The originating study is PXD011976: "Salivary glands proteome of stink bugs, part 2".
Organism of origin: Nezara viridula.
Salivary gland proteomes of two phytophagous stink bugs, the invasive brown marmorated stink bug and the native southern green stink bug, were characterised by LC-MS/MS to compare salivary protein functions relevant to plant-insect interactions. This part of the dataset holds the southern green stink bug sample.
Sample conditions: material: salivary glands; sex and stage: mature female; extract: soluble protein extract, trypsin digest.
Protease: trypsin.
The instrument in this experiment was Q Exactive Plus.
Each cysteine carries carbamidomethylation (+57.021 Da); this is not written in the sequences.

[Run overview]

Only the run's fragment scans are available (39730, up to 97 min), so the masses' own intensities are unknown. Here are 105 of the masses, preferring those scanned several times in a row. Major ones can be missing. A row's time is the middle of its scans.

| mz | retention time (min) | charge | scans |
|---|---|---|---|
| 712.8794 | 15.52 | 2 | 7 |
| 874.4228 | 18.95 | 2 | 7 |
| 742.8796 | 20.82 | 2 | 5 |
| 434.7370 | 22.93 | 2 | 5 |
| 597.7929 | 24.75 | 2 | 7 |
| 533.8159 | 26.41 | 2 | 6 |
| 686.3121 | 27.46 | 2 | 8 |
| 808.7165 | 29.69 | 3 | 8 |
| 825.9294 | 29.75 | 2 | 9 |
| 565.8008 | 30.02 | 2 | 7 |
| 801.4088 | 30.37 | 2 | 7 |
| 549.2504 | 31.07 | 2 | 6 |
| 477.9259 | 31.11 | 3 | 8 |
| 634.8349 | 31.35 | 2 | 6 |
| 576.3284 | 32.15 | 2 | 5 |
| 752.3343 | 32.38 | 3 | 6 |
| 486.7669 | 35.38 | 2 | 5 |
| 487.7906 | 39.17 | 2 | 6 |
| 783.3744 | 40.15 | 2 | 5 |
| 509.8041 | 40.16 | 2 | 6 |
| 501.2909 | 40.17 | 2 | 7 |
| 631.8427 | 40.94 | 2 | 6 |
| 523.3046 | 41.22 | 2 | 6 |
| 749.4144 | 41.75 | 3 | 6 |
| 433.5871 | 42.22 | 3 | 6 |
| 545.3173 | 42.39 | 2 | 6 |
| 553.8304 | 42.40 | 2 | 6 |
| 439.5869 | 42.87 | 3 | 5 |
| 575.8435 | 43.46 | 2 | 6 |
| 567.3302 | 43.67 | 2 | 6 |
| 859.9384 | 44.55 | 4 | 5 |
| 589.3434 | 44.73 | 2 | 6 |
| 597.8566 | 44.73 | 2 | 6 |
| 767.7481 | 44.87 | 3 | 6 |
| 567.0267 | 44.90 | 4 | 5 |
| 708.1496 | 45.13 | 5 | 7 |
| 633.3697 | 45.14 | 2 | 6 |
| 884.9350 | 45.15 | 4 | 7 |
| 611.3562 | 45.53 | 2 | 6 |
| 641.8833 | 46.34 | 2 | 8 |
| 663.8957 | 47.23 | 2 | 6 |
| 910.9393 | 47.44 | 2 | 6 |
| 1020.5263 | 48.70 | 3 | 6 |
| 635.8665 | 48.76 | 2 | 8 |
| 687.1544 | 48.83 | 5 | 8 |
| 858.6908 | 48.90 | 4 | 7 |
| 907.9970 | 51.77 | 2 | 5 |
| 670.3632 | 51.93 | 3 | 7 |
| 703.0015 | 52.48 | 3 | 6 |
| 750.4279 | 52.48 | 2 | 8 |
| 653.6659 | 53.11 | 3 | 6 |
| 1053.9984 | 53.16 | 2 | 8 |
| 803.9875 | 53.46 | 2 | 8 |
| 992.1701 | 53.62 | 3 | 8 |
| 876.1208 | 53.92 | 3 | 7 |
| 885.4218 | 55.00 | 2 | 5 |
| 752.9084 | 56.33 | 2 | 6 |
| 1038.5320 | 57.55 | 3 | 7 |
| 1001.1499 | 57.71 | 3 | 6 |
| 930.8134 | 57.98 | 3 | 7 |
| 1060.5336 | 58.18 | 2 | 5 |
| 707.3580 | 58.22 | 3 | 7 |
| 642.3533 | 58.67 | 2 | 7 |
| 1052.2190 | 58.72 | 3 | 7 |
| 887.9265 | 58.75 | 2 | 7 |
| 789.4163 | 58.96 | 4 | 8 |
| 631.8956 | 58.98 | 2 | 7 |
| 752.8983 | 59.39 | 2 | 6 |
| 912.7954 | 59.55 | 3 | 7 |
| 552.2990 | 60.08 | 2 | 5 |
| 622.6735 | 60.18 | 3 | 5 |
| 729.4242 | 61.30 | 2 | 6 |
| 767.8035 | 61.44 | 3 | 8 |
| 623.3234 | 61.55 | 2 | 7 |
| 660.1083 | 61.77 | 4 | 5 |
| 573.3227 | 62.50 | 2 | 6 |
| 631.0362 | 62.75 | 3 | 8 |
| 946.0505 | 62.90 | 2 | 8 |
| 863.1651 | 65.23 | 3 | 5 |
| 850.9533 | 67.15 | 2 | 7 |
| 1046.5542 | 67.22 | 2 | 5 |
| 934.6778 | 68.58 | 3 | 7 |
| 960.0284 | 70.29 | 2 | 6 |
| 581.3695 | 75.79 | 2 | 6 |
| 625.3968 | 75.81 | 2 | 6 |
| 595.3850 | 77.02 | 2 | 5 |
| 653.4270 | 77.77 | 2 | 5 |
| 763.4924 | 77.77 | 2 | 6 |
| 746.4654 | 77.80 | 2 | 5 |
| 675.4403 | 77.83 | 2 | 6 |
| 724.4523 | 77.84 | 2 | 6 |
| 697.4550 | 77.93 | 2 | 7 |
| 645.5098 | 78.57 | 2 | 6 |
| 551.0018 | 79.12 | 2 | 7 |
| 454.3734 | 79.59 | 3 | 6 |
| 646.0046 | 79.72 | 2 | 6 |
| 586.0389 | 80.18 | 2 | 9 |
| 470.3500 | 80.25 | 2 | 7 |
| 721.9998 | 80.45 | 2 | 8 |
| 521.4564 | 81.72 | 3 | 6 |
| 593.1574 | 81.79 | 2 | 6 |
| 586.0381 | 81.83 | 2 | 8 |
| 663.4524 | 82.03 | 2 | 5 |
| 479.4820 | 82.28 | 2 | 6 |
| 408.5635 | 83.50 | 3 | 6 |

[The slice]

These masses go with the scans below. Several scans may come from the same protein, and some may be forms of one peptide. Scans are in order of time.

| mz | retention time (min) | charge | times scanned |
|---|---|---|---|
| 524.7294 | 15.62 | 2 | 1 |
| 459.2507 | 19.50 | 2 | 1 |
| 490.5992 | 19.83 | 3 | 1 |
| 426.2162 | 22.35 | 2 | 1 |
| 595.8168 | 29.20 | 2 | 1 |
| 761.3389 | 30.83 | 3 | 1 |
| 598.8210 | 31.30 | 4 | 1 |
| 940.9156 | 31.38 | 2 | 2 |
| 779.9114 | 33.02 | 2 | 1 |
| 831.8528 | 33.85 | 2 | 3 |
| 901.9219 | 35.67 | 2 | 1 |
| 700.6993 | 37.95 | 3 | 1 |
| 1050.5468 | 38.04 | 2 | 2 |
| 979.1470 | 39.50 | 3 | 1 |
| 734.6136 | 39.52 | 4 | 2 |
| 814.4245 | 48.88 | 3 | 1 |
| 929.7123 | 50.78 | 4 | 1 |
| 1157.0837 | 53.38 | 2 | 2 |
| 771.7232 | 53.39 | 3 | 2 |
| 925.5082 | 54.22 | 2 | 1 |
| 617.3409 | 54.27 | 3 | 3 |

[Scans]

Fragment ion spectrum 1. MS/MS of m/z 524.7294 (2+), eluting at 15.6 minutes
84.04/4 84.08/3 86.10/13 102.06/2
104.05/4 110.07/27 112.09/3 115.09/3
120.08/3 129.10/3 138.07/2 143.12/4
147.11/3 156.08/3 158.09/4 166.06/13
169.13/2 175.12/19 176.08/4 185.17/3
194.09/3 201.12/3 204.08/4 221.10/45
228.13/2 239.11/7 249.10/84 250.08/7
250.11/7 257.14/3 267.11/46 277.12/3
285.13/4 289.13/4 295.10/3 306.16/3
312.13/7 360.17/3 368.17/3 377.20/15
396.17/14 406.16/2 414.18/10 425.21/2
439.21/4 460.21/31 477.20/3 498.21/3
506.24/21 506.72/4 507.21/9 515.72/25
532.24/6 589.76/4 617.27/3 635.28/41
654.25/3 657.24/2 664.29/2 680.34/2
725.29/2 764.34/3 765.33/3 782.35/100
Candidate: EHFEEAMR
Probability: 0.99
Fragment matches: 175.12 -> y1, 306.16 -> y2, 377.20 -> y3, 506.24 -> y4, 635.28 -> y5, 782.35 -> y6, 460.21 -> y7++, 267.11 -> b2, 414.18 -> b3, 158.09 -> y1-NH3, 289.13 -> y2-NH3, 360.17 -> y3-NH3, 617.27 -> y5-H2O, 764.34 -> y6-H2O, 765.33 -> y6-NH3, 249.10 -> b2-H2O, 396.17 -> b3-H2O, 654.25 -> b5-H2O, 725.29 -> b6-H2O, 102.06 -> a1, 239.11 -> a2, 515.72 -> precursor-H2O++, 257.14 -> internal HF-CO, 277.12 -> internal FE, 285.13 -> internal HF, 406.16 -> internal FEE, 477.20 -> internal FEEA, 84.04 -> imm E-H2O, 104.05 -> imm M, 110.07 -> imm H, 112.09 -> imm R-NH3, 120.08 -> imm F

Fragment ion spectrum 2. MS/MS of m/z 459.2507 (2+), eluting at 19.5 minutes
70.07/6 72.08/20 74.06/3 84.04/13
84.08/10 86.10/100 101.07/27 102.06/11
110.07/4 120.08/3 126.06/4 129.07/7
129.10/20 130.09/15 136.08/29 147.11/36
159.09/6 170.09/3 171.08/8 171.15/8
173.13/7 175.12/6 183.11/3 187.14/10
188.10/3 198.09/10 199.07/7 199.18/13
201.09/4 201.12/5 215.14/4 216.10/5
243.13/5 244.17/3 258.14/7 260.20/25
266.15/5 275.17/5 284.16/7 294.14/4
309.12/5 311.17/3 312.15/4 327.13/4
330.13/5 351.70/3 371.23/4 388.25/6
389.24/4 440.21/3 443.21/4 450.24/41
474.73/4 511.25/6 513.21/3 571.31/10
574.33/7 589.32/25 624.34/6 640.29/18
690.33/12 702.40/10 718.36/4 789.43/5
Candidate: QSIEAEIK
Probability: 0.99
Fragment matches: 147.11 -> y1, 260.20 -> y2, 389.24 -> y3, 589.32 -> y5, 702.40 -> y6, 351.70 -> y6++, 789.43 -> y7, 216.10 -> b2, 129.10 -> y1-H2O, 130.09 -> y1-NH3, 371.23 -> y3-H2O, 571.31 -> y5-H2O, 198.09 -> b2-H2O, 199.07 -> b2-NH3, 311.17 -> b3-H2O, 312.15 -> b3-NH3, 440.21 -> b4-H2O, 511.25 -> b5-H2O, 640.29 -> b6-H2O, 101.07 -> a1, 188.10 -> a2, 450.24 -> precursor-H2O++, 173.13 -> internal SI-CO, 183.11 -> internal SI-H2O, 201.09 -> internal EA, 201.12 -> internal SI, 215.14 -> internal IE-CO, 243.13 -> internal IE, 330.13 -> internal EAE, 443.21 -> internal IEAE, 84.04 -> imm E-H2O, 84.08 -> imm K-NH3, 86.10 -> imm L/I, 102.06 -> imm E

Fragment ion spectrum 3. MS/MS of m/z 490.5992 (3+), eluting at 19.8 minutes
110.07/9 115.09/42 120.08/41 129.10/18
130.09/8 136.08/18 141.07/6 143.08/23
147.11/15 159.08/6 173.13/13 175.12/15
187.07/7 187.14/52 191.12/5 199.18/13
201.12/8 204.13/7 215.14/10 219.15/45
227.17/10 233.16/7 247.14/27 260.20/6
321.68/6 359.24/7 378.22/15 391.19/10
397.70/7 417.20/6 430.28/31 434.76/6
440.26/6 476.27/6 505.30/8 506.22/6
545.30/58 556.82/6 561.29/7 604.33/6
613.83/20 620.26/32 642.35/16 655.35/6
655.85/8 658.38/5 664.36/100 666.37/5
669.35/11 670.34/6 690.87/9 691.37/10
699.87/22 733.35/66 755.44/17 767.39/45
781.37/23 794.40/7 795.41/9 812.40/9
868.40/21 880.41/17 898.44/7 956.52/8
Candidate: AATNRPNSIDAALR
Probability: 0.99
Fragment matches: 175.12 -> y1, 359.24 -> y3, 430.28 -> y4, 545.30 -> y5, 658.38 -> y6, 956.52 -> y9, 613.83 -> y11++, 664.36 -> y12++, 699.87 -> y13++, 143.08 -> b2, 812.40 -> b8, 655.35 -> y12-H2O++, 655.85 -> y12-NH3++, 690.87 -> y13-H2O++, 691.37 -> y13-NH3++, 794.40 -> b8-H2O, 397.70 -> b8-H2O++, 115.09 -> a2

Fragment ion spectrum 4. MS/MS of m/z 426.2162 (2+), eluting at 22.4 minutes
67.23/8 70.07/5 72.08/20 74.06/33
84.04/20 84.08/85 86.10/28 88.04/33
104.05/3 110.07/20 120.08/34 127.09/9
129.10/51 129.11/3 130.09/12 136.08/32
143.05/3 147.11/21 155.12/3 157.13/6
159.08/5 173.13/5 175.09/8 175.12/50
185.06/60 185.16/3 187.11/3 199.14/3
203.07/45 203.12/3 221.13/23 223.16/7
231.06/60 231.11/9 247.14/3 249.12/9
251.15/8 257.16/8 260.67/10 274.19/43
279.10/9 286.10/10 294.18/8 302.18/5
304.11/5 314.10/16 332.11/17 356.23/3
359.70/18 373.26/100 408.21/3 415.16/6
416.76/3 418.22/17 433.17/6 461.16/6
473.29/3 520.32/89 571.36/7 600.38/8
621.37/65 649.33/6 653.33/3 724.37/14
Candidate: DDTFVVR
Probability: 0.99
Fragment matches: 175.12 -> y1, 274.19 -> y2, 373.26 -> y3, 520.32 -> y4, 260.67 -> y4++, 621.37 -> y5, 231.06 -> b2, 332.11 -> b3, 257.16 -> y2-NH3, 356.23 -> y3-NH3, 302.18 -> y5-H2O++, 359.70 -> y6-H2O++, 314.10 -> b3-H2O, 461.16 -> b4-H2O, 88.04 -> a1, 203.07 -> a2, 304.11 -> a3, 199.14 -> internal VV, 221.13 -> internal TF-CO, 231.11 -> internal TF-H2O, 247.14 -> internal FV, 249.12 -> internal TF, 72.08 -> imm V, 74.06 -> imm T, 120.08 -> imm F

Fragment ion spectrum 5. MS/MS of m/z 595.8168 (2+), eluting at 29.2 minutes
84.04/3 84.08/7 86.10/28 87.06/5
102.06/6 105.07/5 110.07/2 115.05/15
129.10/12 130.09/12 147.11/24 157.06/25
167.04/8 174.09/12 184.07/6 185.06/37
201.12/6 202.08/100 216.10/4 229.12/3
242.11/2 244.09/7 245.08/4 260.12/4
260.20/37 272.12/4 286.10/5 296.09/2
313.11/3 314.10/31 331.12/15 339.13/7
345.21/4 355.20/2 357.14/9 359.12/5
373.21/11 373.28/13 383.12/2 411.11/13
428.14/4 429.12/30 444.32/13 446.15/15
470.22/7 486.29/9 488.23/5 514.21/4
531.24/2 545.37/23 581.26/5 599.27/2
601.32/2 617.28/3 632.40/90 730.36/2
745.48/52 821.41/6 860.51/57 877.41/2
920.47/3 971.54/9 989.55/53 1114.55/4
Candidate: SNEDLSTAILK
Probability: 0.99
Fragment matches: 147.11 -> y1, 260.20 -> y2, 373.28 -> y3, 444.32 -> y4, 545.37 -> y5, 632.40 -> y6, 745.48 -> y7, 860.51 -> y8, 989.55 -> y9, 202.08 -> b2, 331.12 -> b3, 446.15 -> b4, 129.10 -> y1-H2O, 130.09 -> y1-NH3, 971.54 -> y9-H2O, 184.07 -> b2-H2O, 185.06 -> b2-NH3, 313.11 -> b3-H2O, 314.10 -> b3-NH3, 428.14 -> b4-H2O, 429.12 -> b4-NH3, 174.09 -> a2, 201.12 -> internal LS, 216.10 -> internal NE-CO, 229.12 -> internal DL, 242.11 -> internal STA-H2O, 244.09 -> internal NE, 245.08 -> internal ED, 260.12 -> internal STA, 359.12 -> internal NED, 373.21 -> internal LSTA, 84.04 -> imm E-H2O, 84.08 -> imm K-NH3, 86.10 -> imm L/I, 87.06 -> imm N, 102.06 -> imm E

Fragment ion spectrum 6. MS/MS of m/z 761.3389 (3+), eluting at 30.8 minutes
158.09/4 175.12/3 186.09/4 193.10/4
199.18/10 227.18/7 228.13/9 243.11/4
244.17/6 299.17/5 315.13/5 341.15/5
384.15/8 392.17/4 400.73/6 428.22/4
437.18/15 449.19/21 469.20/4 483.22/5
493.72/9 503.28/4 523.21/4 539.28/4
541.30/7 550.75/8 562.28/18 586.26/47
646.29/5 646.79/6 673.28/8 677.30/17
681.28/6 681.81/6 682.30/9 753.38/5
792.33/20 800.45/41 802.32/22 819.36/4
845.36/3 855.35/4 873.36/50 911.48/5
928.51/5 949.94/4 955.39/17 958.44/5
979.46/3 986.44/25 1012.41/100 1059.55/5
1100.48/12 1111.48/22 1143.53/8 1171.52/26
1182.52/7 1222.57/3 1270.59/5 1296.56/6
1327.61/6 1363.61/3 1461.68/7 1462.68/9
Candidate: REEEEEALNAVGYDDIGGCR
Probability: 0.99
Fragment matches: 175.12 -> y1, 392.17 -> y3, 449.19 -> y4, 562.28 -> y5, 677.30 -> y6, 792.33 -> y7, 955.39 -> y8, 1012.41 -> y9, 1111.48 -> y10, 1182.52 -> y11, 1296.56 -> y12, 673.28 -> b5, 802.32 -> b6, 873.36 -> b7, 437.18 -> b7++, 986.44 -> b8, 493.72 -> b8++, 1100.48 -> b9, 550.75 -> b9++, 1171.52 -> b10, 586.26 -> b10++, 1270.59 -> b11, 1327.61 -> b12, 158.09 -> y1-NH3, 1462.68 -> y14-H2O, 855.35 -> b7-H2O, 845.36 -> a7, 958.44 -> a8, 1143.53 -> a10, 186.09 -> internal NA, 228.13 -> internal LN, 299.17 -> internal ALN, 428.22 -> internal EALN

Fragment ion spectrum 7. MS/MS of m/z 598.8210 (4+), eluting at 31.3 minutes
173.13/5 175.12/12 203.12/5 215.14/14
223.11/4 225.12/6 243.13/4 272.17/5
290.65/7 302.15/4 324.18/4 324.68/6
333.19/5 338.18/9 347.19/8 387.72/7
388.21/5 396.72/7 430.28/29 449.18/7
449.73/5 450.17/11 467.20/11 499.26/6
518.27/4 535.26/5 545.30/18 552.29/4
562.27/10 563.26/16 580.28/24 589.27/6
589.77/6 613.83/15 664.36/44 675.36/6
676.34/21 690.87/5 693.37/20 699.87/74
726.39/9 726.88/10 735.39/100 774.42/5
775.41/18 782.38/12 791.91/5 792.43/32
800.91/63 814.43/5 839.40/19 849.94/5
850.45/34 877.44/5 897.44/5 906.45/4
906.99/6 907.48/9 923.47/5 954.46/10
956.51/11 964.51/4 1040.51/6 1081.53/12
Compared with scan 3, the neutral mass is about 922.48 Da heavier. Recurring here: that scan's y1, y4, y5, y9, y11++, y12++ and y13++.
Candidate: QNSHIIVMAATNRPNSIDAALR
Probability: 0.99
Fragment matches: 175.12 -> y1, 430.28 -> y4, 545.30 -> y5, 956.51 -> y9, 613.83 -> y11++, 664.36 -> y12++, 699.87 -> y13++, 735.39 -> y14++, 800.91 -> y15++, 850.45 -> y16++, 906.99 -> y17++, 467.20 -> b4, 580.28 -> b5, 290.65 -> b5++, 693.37 -> b6, 347.19 -> b6++, 792.43 -> b7, 396.72 -> b7++, 923.47 -> b8, 690.87 -> y13-H2O++, 726.39 -> y14-H2O++, 726.88 -> y14-NH3++, 791.91 -> y15-H2O++, 450.17 -> b4-NH3, 562.27 -> b5-H2O, 563.26 -> b5-NH3, 675.36 -> b6-H2O, 676.34 -> b6-NH3, 338.18 -> b6-H2O++, 775.41 -> b7-NH3, 387.72 -> b7-H2O++, 906.45 -> b8-NH3, 552.29 -> a5, 302.15 -> internal VMA

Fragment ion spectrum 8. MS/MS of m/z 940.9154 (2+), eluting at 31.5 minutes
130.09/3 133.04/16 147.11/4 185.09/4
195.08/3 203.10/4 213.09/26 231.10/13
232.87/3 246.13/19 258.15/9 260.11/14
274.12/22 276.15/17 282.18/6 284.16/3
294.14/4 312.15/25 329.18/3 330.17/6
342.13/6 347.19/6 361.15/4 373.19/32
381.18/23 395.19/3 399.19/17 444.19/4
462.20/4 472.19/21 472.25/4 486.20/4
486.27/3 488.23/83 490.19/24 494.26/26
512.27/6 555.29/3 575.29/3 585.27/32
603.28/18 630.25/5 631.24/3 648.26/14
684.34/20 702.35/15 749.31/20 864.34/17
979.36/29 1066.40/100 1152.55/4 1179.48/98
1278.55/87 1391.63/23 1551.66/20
Candidate: ETVCIVLSDDTCPDEK
Probability: 0.99
Fragment matches: 147.11 -> y1, 276.15 -> y2, 488.23 -> y4, 648.26 -> y5, 749.31 -> y6, 864.34 -> y7, 979.36 -> y8, 1066.40 -> y9, 1179.48 -> y10, 1278.55 -> y11, 1391.63 -> y12, 1551.66 -> y13, 231.10 -> b2, 330.17 -> b3, 490.19 -> b4, 603.28 -> b5, 702.35 -> b6, 130.09 -> y1-NH3, 258.15 -> y2-H2O, 630.25 -> y5-H2O, 631.24 -> y5-NH3, 213.09 -> b2-H2O, 312.15 -> b3-H2O, 585.27 -> b5-H2O, 684.34 -> b6-H2O, 203.10 -> a2, 462.20 -> a4, 575.29 -> a5, 246.13 -> internal CI-CO, 260.11 -> internal VC, 274.12 -> internal CI, 342.13 -> internal PDE, 361.15 -> internal TVC, 373.19 -> internal VCI, 486.27 -> internal CIVL, 133.04 -> imm C(cam)

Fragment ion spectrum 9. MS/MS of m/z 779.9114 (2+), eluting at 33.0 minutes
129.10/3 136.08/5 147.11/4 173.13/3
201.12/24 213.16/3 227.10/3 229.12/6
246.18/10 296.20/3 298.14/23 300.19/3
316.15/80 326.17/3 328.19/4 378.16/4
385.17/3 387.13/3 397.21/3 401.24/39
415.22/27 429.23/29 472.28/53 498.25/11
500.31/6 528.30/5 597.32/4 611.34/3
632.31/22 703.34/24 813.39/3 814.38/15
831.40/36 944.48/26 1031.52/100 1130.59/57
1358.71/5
Candidate: LSDIVSIQACPEVK
Probability: 0.99
Fragment matches: 147.11 -> y1, 246.18 -> y2, 472.28 -> y4, 632.31 -> y5, 703.34 -> y6, 831.40 -> y7, 944.48 -> y8, 1031.52 -> y9, 1130.59 -> y10, 1358.71 -> y12, 201.12 -> b2, 316.15 -> b3, 429.23 -> b4, 528.30 -> b5, 129.10 -> y1-H2O, 813.39 -> y7-H2O, 814.38 -> y7-NH3, 298.14 -> b3-H2O, 597.32 -> b6-H2O, 173.13 -> a2, 401.24 -> a4, 500.31 -> a5, 213.16 -> internal IV, 227.10 -> internal PE, 229.12 -> internal DI, 300.19 -> internal IVS, 326.17 -> internal PEV, 328.19 -> internal DIV, 387.13 -> internal CPE, 415.22 -> internal SDIV

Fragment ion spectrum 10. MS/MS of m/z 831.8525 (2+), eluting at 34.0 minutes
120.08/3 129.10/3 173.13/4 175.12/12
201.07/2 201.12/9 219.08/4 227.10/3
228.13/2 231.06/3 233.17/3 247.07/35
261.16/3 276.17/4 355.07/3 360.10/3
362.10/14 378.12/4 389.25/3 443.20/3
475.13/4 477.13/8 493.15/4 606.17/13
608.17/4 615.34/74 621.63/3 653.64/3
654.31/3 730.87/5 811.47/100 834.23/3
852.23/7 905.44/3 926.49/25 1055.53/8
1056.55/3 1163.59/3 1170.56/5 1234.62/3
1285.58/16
Candidate: MDMDDEDPVPEITR
Probability: 0.99
Fragment matches: 175.12 -> y1, 276.17 -> y2, 389.25 -> y3, 615.34 -> y5, 811.47 -> y7, 926.49 -> y8, 1055.53 -> y9, 1170.56 -> y10, 1285.58 -> y11, 247.07 -> b2, 378.12 -> b3, 493.15 -> b4, 608.17 -> b5, 852.23 -> b7, 360.10 -> b3-H2O, 475.13 -> b4-H2O, 834.23 -> b7-H2O, 219.08 -> a2, 227.10 -> internal PE, 231.06 -> internal DD, 362.10 -> internal DMD, 477.13 -> internal DMDD

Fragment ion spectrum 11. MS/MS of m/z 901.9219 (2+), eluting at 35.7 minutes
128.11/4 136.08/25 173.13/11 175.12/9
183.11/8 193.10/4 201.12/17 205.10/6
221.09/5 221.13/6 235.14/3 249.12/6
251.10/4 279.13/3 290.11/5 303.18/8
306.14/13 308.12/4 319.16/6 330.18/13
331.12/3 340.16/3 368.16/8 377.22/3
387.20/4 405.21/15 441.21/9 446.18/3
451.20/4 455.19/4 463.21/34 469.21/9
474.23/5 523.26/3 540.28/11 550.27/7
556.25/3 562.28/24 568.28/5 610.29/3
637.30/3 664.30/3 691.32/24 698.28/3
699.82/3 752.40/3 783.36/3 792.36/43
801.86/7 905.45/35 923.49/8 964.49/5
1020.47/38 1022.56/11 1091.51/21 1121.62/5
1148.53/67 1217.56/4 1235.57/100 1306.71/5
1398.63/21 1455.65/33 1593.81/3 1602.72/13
Candidate: VTFGYSGADLTEVCQR
Probability: 0.99
Fragment matches: 175.12 -> y1, 303.18 -> y2, 463.21 -> y3, 562.28 -> y4, 691.32 -> y5, 792.36 -> y6, 905.45 -> y7, 1020.47 -> y8, 1091.51 -> y9, 1148.53 -> y10, 1235.57 -> y11, 1398.63 -> y12, 699.82 -> y12++, 1455.65 -> y13, 1602.72 -> y14, 801.86 -> y14++, 201.12 -> b2, 405.21 -> b4, 568.28 -> b5, 783.36 -> b8, 446.18 -> y3-NH3, 1217.56 -> y11-H2O, 183.11 -> b2-H2O, 330.18 -> b3-H2O, 387.20 -> b4-H2O, 550.27 -> b5-H2O, 637.30 -> b6-H2O, 173.13 -> a2, 377.22 -> a4, 540.28 -> a5, 193.10 -> internal GY-CO, 205.10 -> internal FG, 221.09 -> internal GY, 221.13 -> internal TF-CO, 249.12 -> internal TF, 251.10 -> internal YS, 290.11 -> internal GYS-H2O, 306.14 -> internal TFG, 308.12 -> internal GYS, 331.12 -> internal SGAD, 368.16 -> internal FGY, 455.19 -> internal FGYS, 469.21 -> internal TFGY, 136.08 -> imm Y

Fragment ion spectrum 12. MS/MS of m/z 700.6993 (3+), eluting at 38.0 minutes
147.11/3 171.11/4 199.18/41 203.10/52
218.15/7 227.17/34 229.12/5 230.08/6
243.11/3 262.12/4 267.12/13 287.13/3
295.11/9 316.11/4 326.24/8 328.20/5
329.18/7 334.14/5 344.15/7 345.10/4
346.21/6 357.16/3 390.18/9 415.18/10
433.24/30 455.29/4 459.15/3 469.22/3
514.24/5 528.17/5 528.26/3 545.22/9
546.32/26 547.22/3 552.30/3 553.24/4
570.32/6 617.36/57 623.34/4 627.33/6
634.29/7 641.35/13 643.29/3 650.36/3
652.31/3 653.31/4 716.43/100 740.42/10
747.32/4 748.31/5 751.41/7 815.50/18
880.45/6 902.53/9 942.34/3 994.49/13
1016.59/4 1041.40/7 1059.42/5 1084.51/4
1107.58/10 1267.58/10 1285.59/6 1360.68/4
Candidate: LIVEDAVNDDNSVVALSQAK
Probability: 0.99
Fragment matches: 147.11 -> y1, 218.15 -> y2, 346.21 -> y3, 433.24 -> y4, 546.32 -> y5, 617.36 -> y6, 716.43 -> y7, 815.50 -> y8, 902.53 -> y9, 227.17 -> b2, 326.24 -> b3, 455.29 -> b4, 570.32 -> b5, 641.35 -> b6, 740.42 -> b7, 1084.51 -> b10, 1285.59 -> b12, 328.20 -> y3-H2O, 329.18 -> y3-NH3, 552.30 -> b5-H2O, 623.34 -> b6-H2O, 1267.58 -> b12-H2O, 199.18 -> a2, 171.11 -> internal AV, 229.12 -> internal VE, 230.08 -> internal ND, 287.13 -> internal SQA, 316.11 -> internal EDA, 344.15 -> internal VED, 345.10 -> internal NDD, 415.18 -> internal VEDA, 459.15 -> internal NDDN

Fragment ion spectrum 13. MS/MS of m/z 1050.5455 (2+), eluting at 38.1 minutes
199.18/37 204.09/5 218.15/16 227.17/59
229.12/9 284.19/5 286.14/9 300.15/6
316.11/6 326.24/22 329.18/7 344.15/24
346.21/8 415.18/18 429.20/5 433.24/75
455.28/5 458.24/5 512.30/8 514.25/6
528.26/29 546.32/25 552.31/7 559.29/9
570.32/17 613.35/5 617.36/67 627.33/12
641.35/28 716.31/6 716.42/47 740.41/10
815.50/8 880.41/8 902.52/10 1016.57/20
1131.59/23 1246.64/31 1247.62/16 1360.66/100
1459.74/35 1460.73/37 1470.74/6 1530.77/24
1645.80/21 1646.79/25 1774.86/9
Same neutral mass as scan 12, in a different charge state and at about the same time. The peaks in common include that scan's y2, y3, y4, y5, y6, y7, y8 and y9.
Candidate: LIVEDAVNDDNSVVALSQAK
Probability: 0.99
Fragment matches: 218.15 -> y2, 346.21 -> y3, 433.24 -> y4, 546.32 -> y5, 617.36 -> y6, 716.42 -> y7, 815.50 -> y8, 902.52 -> y9, 1016.57 -> y10, 1131.59 -> y11, 1246.64 -> y12, 1360.66 -> y13, 1459.74 -> y14, 1530.77 -> y15, 1645.80 -> y16, 1774.86 -> y17, 227.17 -> b2, 326.24 -> b3, 455.28 -> b4, 570.32 -> b5, 641.35 -> b6, 740.41 -> b7, 329.18 -> y3-NH3, 552.31 -> b5-H2O, 199.18 -> a2, 613.35 -> a6, 229.12 -> internal VE, 284.19 -> internal VAL, 286.14 -> internal DAV, 316.11 -> internal EDA, 344.15 -> internal VED, 415.18 -> internal VEDA, 1646.79 -> y16 M+1

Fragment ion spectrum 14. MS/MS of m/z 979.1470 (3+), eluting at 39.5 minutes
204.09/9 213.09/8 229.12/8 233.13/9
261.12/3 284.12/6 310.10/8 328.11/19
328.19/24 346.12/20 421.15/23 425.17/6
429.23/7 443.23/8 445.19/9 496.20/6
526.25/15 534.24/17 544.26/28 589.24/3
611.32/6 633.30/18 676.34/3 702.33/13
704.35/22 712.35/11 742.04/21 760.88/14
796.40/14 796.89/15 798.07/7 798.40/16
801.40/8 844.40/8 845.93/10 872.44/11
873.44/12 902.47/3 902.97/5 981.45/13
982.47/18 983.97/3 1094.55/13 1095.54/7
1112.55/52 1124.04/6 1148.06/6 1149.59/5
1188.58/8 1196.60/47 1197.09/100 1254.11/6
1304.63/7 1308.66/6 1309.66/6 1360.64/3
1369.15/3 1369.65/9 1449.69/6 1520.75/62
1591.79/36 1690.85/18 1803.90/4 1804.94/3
Candidate: VVETDPAPYCIVAPDTIIHCEGTHIK
Probability: 0.99
Fragment matches: 844.40 -> y7, 981.45 -> y8, 1094.55 -> y9, 1308.66 -> y11, 1520.75 -> y13, 760.88 -> y13++, 1591.79 -> y14, 796.40 -> y14++, 1690.85 -> y15, 845.93 -> y15++, 902.47 -> y16++, 1112.55 -> y19++, 1148.06 -> y20++, 1196.60 -> y21++, 1254.11 -> y22++, 1304.63 -> y23++, 1369.15 -> y24++, 328.19 -> b3, 429.23 -> b4, 544.26 -> b5, 712.35 -> b7, 1360.64 -> y24-NH3++, 526.25 -> b5-H2O, 213.09 -> internal DP, 229.12 -> internal VE, 233.13 -> internal PY-CO, 261.12 -> internal PY, 284.12 -> internal DPA, 328.11 -> internal ETD-H2O, 346.12 -> internal ETD, 421.15 -> internal PYC, 445.19 -> internal VETD, 534.24 -> internal PYCI, 589.24 -> internal PAPYC, 633.30 -> internal PYCIV, 702.33 -> internal PAPYCI, 704.35 -> internal PYCIVA, 796.89 -> y14++ M+1, 902.97 -> y16++ M+1, 1197.09 -> y21++ M+1, 1309.66 -> y11 M+1, 1369.65 -> y24++ M+1

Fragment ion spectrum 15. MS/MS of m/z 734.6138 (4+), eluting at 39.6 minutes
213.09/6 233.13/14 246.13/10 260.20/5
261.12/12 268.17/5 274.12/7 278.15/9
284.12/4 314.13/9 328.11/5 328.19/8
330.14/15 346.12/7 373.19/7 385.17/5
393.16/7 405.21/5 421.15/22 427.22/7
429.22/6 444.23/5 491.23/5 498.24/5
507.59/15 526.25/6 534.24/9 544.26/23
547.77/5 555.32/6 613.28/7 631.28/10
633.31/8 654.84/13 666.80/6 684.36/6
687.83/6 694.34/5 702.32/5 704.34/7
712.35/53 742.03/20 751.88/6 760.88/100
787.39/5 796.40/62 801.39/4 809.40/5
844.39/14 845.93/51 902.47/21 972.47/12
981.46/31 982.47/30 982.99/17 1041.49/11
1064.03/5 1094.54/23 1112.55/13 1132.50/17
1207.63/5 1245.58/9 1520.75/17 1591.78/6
The same neutral mass as scan 14, in a different charge state and at about the same time. Recurring here: scan 14's y9, y13, y13++, y14, y14++, y15++, y16++ and y19++.
Candidate: VVETDPAPYCIVAPDTIIHCEGTHIK
Probability: 0.99
Fragment matches: 260.20 -> y2, 555.32 -> y5, 684.36 -> y6, 844.39 -> y7, 981.46 -> y8, 491.23 -> y8++, 1094.54 -> y9, 547.77 -> y9++, 1207.63 -> y10, 654.84 -> y11++, 1520.75 -> y13, 760.88 -> y13++, 507.59 -> y13+++, 1591.78 -> y14, 796.40 -> y14++, 845.93 -> y15++, 902.47 -> y16++, 1064.03 -> y18++, 1112.55 -> y19++, 742.03 -> y19+++, 328.19 -> b3, 544.26 -> b5, 712.35 -> b7, 809.40 -> b8, 972.47 -> b9, 1132.50 -> b10, 1245.58 -> b11, 751.88 -> y13-H2O++, 787.39 -> y14-H2O++, 526.25 -> b5-H2O, 694.34 -> b7-H2O, 213.09 -> internal DP, 233.13 -> internal PY-CO, 246.13 -> internal CI-CO, 261.12 -> internal PY, 268.17 -> internal VAP, 274.12 -> internal CI, 284.12 -> internal DPA, 314.13 -> internal TDP, 328.11 -> internal ETD-H2O, 346.12 -> internal ETD, 373.19 -> internal CIV, 385.17 -> internal TDPA, 421.15 -> internal PYC, 427.22 -> internal PDTI, 444.23 -> internal CIVA, 534.24 -> internal PYCI, 633.31 -> internal PYCIV, 704.34 -> internal PYCIVA

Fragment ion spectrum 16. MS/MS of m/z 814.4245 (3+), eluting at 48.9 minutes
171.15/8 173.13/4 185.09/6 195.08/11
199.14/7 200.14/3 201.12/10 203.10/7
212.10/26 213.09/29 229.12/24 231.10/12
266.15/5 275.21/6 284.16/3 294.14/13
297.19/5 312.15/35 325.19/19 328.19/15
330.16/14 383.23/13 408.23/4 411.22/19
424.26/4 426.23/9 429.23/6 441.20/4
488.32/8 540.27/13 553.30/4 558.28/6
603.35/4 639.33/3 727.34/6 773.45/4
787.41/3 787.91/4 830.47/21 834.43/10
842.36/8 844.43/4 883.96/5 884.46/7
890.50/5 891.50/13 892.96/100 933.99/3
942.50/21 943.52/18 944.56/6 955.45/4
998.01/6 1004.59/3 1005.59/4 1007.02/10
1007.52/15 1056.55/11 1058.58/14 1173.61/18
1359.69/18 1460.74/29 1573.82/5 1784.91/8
Candidate: ETVVEVPNITWDDIGGLDNVKK
Probability: 0.99
Fragment matches: 275.21 -> y2, 488.32 -> y4, 603.35 -> y5, 773.45 -> y7, 830.47 -> y8, 1058.58 -> y10, 1173.61 -> y11, 1359.69 -> y12, 1460.74 -> y13, 1573.82 -> y14, 787.41 -> y14++, 844.43 -> y15++, 1784.91 -> y16, 892.96 -> y16++, 942.50 -> y17++, 1007.02 -> y18++, 1056.55 -> y19++, 231.10 -> b2, 330.16 -> b3, 429.23 -> b4, 558.28 -> b5, 883.96 -> y16-H2O++, 884.46 -> y16-NH3++, 933.99 -> y17-NH3++, 998.01 -> y18-H2O++, 213.09 -> b2-H2O, 312.15 -> b3-H2O, 411.22 -> b4-H2O, 540.27 -> b5-H2O, 639.33 -> b6-H2O, 203.10 -> a2, 171.15 -> internal VV-CO, 173.13 -> internal TV-CO, 199.14 -> internal VV, 201.12 -> internal TV, 212.10 -> internal PN, 229.12 -> internal VE, 325.19 -> internal PNI, 328.19 -> internal VVE, 424.26 -> internal VPNI, 426.23 -> internal PNIT, 727.34 -> internal PNITWD, 787.91 -> y14++ M+1, 1007.52 -> y18++ M+1

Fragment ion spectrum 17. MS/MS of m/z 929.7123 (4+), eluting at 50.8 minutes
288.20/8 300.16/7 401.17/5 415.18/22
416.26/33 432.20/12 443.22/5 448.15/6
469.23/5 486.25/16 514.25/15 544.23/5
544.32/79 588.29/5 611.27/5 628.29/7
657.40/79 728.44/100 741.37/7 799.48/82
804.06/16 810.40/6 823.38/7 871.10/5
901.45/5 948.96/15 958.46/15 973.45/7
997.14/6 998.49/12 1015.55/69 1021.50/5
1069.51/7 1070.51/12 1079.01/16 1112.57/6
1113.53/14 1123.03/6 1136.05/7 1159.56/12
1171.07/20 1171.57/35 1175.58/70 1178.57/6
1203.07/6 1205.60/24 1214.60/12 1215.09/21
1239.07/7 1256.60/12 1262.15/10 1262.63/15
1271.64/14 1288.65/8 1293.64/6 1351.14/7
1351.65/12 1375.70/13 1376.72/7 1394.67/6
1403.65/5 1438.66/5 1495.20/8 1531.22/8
Candidate: LADDVNLEQIAAETHGHVGADLASLCSEAALQQIR
Probability: 0.99
Fragment matches: 288.20 -> y2, 416.26 -> y3, 544.32 -> y4, 657.40 -> y5, 728.44 -> y6, 799.48 -> y7, 1015.55 -> y9, 1175.58 -> y10, 588.29 -> y10++, 1375.70 -> y12, 901.45 -> y34++++, 300.16 -> b3, 415.18 -> b4, 514.25 -> b5, 628.29 -> b6, 741.37 -> b7, 1021.50 -> b20++, 1079.01 -> b21++, 1171.07 -> b23++, 1214.60 -> b24++, 1351.14 -> b26++, 1394.67 -> b27++, 1271.64 -> y11-NH3, 611.27 -> b6-NH3, 948.96 -> b18-NH3++, 1070.51 -> b21-NH3++, 1262.63 -> b25-NH3++, 486.25 -> a5, 401.17 -> internal ADDV, 448.15 -> internal CSEA, 1171.57 -> b23++ M+1, 1351.65 -> b26++ M+1

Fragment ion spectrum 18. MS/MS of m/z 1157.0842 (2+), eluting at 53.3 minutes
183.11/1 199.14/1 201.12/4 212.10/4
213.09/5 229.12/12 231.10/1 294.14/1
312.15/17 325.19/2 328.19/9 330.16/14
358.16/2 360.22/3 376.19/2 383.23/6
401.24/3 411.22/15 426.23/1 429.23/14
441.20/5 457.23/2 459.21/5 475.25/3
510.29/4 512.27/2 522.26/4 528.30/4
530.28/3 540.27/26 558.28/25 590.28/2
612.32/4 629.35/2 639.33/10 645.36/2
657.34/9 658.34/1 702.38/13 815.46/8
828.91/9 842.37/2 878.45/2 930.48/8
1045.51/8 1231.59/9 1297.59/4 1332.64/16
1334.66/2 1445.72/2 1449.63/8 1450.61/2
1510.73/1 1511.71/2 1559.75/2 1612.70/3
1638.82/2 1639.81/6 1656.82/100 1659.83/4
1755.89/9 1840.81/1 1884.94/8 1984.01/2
Relative to scan 16, this peptide measures about 128.10 Da lighter. Recurring here: that scan's b2, b3, b4 and b5. Moved by the same mass: scan 16's y4 to 360.22 (y3 here), y5 to 475.25 (y4 here), y7 to 645.36 (y6 here), y8 to 702.38 (y7 here), y10 to 930.48 (y9 here).
Candidate: ETVVEVPNITWDDIGGLDNVK
Probability: 0.99
Fragment matches: 360.22 -> y3, 475.25 -> y4, 645.36 -> y6, 702.38 -> y7, 815.46 -> y8, 930.48 -> y9, 1045.51 -> y10, 1231.59 -> y11, 1332.64 -> y12, 1445.72 -> y13, 1559.75 -> y14, 1656.82 -> y15, 828.91 -> y15++, 1755.89 -> y16, 878.45 -> y16++, 1884.94 -> y17, 1984.01 -> y18, 231.10 -> b2, 330.16 -> b3, 429.23 -> b4, 558.28 -> b5, 657.34 -> b6, 1638.82 -> y15-H2O, 1639.81 -> y15-NH3, 213.09 -> b2-H2O, 312.15 -> b3-H2O, 411.22 -> b4-H2O, 540.27 -> b5-H2O, 639.33 -> b6-H2O, 401.24 -> a4, 530.28 -> a5, 629.35 -> a6, 183.11 -> internal TV-H2O, 199.14 -> internal VV, 201.12 -> internal TV, 212.10 -> internal PN, 229.12 -> internal VE, 325.19 -> internal PNI, 328.19 -> internal VVE, 426.23 -> internal PNIT

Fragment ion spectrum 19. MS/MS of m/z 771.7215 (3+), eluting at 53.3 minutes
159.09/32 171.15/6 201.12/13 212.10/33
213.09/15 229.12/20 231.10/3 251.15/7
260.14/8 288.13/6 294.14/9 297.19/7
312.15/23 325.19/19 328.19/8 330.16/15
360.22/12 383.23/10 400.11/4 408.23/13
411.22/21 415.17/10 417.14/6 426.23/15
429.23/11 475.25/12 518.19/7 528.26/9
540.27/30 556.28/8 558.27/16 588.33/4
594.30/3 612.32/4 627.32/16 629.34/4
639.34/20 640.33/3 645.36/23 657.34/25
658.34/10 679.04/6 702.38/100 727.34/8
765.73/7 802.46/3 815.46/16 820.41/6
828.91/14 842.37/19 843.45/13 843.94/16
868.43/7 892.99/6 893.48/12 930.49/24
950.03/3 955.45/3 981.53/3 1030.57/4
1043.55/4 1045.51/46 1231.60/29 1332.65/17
Same neutral mass as scan 18, at another charge and at about the same time. Recurring here: scan 18's y6, y7, y8, y9, y10, y11, y12 and y15++.
Candidate: ETVVEVPNITWDDIGGLDNVK
Probability: 0.99
Fragment matches: 360.22 -> y3, 475.25 -> y4, 588.33 -> y5, 645.36 -> y6, 702.38 -> y7, 815.46 -> y8, 930.49 -> y9, 1045.51 -> y10, 1231.60 -> y11, 1332.65 -> y12, 828.91 -> y15++, 231.10 -> b2, 330.16 -> b3, 429.23 -> b4, 558.27 -> b5, 657.34 -> b6, 868.43 -> b8, 981.53 -> b9, 820.41 -> y15-NH3++, 213.09 -> b2-H2O, 312.15 -> b3-H2O, 411.22 -> b4-H2O, 540.27 -> b5-H2O, 639.34 -> b6-H2O, 201.12 -> internal TV, 212.10 -> internal PN, 229.12 -> internal VE, 260.14 -> internal TW-CO, 288.13 -> internal TW, 325.19 -> internal PNI, 328.19 -> internal VVE, 417.14 -> internal WDD, 426.23 -> internal PNIT, 518.19 -> internal TWDD, 727.34 -> internal PNITWD, 159.09 -> imm W
Apparently also in the isolation window: YNHLVPDEVSKVEEAIISAAK (3+, m/z 771.41): 415.17 -> b3, 627.32 -> b5, 802.46 -> y8, 1030.57 -> y10

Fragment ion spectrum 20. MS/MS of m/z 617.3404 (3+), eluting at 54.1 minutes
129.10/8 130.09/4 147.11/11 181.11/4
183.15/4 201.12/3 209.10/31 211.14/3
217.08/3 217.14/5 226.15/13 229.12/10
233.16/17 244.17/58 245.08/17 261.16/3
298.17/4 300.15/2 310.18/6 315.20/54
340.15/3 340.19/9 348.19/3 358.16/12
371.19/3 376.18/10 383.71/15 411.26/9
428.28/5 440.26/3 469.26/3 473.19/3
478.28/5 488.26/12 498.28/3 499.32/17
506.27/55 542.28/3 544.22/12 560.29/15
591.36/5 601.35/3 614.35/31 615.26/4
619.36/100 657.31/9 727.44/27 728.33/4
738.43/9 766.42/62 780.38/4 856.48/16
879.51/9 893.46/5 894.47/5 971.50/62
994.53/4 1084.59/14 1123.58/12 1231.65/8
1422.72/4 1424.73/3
Candidate: HAPSIIFIDELDAIAPK
Probability: 0.99
Fragment matches: 147.11 -> y1, 244.17 -> y2, 315.20 -> y3, 428.28 -> y4, 499.32 -> y5, 614.35 -> y6, 727.44 -> y7, 856.48 -> y8, 971.50 -> y9, 1084.59 -> y10, 1231.65 -> y11, 209.10 -> b2, 506.27 -> b5, 619.36 -> b6, 310.18 -> b6++, 766.42 -> b7, 383.71 -> b7++, 879.51 -> b8, 440.26 -> b8++, 994.53 -> b9, 1123.58 -> b10, 1422.72 -> b13, 129.10 -> y1-H2O, 130.09 -> y1-NH3, 226.15 -> y2-H2O, 298.17 -> y3-NH3, 411.26 -> y4-NH3, 488.26 -> b5-H2O, 601.35 -> b6-H2O, 181.11 -> a2, 478.28 -> a5, 591.36 -> a6, 738.43 -> a7, 201.12 -> internal SI, 217.08 -> internal DE-CO, 229.12 -> internal ID, 233.16 -> internal IF-CO, 245.08 -> internal DE, 261.16 -> internal IF, 300.15 -> internal LDA, 340.15 -> internal IDE-H2O, 358.16 -> internal IDE, 371.19 -> internal DAIA, 376.18 -> internal FID, 473.19 -> internal DELD

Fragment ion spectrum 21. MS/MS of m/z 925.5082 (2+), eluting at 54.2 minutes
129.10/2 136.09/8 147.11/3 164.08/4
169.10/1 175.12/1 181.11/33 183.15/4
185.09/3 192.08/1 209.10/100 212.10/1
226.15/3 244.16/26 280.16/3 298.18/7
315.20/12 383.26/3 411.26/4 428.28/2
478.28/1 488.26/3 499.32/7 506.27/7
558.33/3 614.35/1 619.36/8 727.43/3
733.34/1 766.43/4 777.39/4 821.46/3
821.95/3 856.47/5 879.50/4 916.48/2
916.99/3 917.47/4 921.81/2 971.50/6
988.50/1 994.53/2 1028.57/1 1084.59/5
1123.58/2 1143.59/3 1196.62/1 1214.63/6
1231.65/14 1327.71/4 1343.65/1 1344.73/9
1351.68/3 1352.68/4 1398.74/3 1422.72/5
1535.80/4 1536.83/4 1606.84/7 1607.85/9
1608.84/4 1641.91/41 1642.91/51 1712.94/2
Same neutral mass as scan 20, in a different charge state and at about the same time. Shared peaks include that scan's y4, y5, y6, y7, y8, y9, y10 and y11.
Candidate: HAPSIIFIDELDAIAPK
Probability: 0.99
Fragment matches: 147.11 -> y1, 244.16 -> y2, 315.20 -> y3, 428.28 -> y4, 499.32 -> y5, 614.35 -> y6, 727.43 -> y7, 856.47 -> y8, 971.50 -> y9, 1084.59 -> y10, 1231.65 -> y11, 1344.73 -> y12, 1641.91 -> y15, 821.46 -> y15++, 1712.94 -> y16, 209.10 -> b2, 506.27 -> b5, 619.36 -> b6, 766.43 -> b7, 879.50 -> b8, 994.53 -> b9, 1123.58 -> b10, 1351.68 -> b12, 1422.72 -> b13, 1535.80 -> b14, 1606.84 -> b15, 129.10 -> y1-H2O, 226.15 -> y2-H2O, 298.18 -> y3-NH3, 411.26 -> y4-NH3, 1214.63 -> y11-NH3, 1327.71 -> y12-NH3, 488.26 -> b5-H2O, 181.11 -> a2, 478.28 -> a5, 916.99 -> precursor-NH3++, 169.10 -> internal AP, 185.09 -> internal PS, 558.33 -> internal PSIIF, 821.95 -> y15++ M+1, 1352.68 -> b12 M+1, 1607.85 -> b15 M+1, 1642.91 -> y15 M+1

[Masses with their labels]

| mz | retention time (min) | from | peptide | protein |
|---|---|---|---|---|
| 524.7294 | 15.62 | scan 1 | EHFEEAMR | vesicle-fusing ATPase (A0A9P0EA47) |
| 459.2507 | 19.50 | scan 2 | QSIEAEIK | vesicle-fusing ATPase (A0A9P0EA47) |
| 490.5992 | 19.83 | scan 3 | AATNRPNSIDAALR | vesicle-fusing ATPase (A0A9P0EA47) |
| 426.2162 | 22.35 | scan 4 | DDTFVVR | vesicle-fusing ATPase (A0A9P0EA47) |
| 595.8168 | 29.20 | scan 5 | SNEDLSTAILK | vesicle-fusing ATPase (A0A9P0EA47) |
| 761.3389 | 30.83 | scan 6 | REEEEEALNAVGYDDIGGCR | vesicle-fusing ATPase (A0A9P0EA47) |
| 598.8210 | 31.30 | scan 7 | QNSHIIVMAATNRPNSIDAALR | vesicle-fusing ATPase (A0A9P0EA47) |
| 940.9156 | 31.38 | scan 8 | ETVCIVLSDDTCPDEK | vesicle-fusing ATPase (A0A9P0EA47) |
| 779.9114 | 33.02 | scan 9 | LSDIVSIQACPEVK | vesicle-fusing ATPase (A0A9P0EA47) |
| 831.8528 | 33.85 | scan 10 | MDMDDEDPVPEITR | vesicle-fusing ATPase (A0A9P0EA47) |
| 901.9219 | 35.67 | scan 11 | VTFGYSGADLTEVCQR | vesicle-fusing ATPase (A0A9P0EA47) |
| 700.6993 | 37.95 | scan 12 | LIVEDAVNDDNSVVALSQAK | vesicle-fusing ATPase (A0A9P0EA47) |
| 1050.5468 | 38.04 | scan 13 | LIVEDAVNDDNSVVALSQAK | vesicle-fusing ATPase (A0A9P0EA47) |
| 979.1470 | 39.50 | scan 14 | VVETDPAPYCIVAPDTIIHCEGTHIK | vesicle-fusing ATPase (A0A9P0EA47) |
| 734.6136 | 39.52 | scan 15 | VVETDPAPYCIVAPDTIIHCEGTHIK | vesicle-fusing ATPase (A0A9P0EA47) |
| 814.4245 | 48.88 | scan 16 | ETVVEVPNITWDDIGGLDNVKK | vesicle-fusing ATPase (A0A9P0EA47) |
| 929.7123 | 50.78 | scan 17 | LADDVNLEQIAAETHGHVGADLASLCSEAALQQIR | vesicle-fusing ATPase (A0A9P0EA47) |
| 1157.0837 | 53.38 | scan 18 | ETVVEVPNITWDDIGGLDNVK | vesicle-fusing ATPase (A0A9P0EA47) |
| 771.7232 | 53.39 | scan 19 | ETVVEVPNITWDDIGGLDNVK | vesicle-fusing ATPase (A0A9P0EA47) |
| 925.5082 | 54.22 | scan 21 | HAPSIIFIDELDAIAPK | vesicle-fusing ATPase (A0A9P0EA47) |
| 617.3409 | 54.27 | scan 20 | HAPSIIFIDELDAIAPK | vesicle-fusing ATPase (A0A9P0EA47) |

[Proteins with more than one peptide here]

- Scans 1, 2, 3, 4, 5, 6, 7, 8, 9, 10, 11, 12, 13, 14, 15, 16, 17, 18, 19, 20 and 21: 17 peptides of vesicle-fusing ATPase (NEZAVI_LOCUS3624, A0A9P0EA47). These scans cover residues 6-16, 24-43, 64-79, 94-107, 147-153, 163-208, 294-310, 335-356, 388-422, 464-485, 676-691, 699-706 and 718-739 of its 802 residues.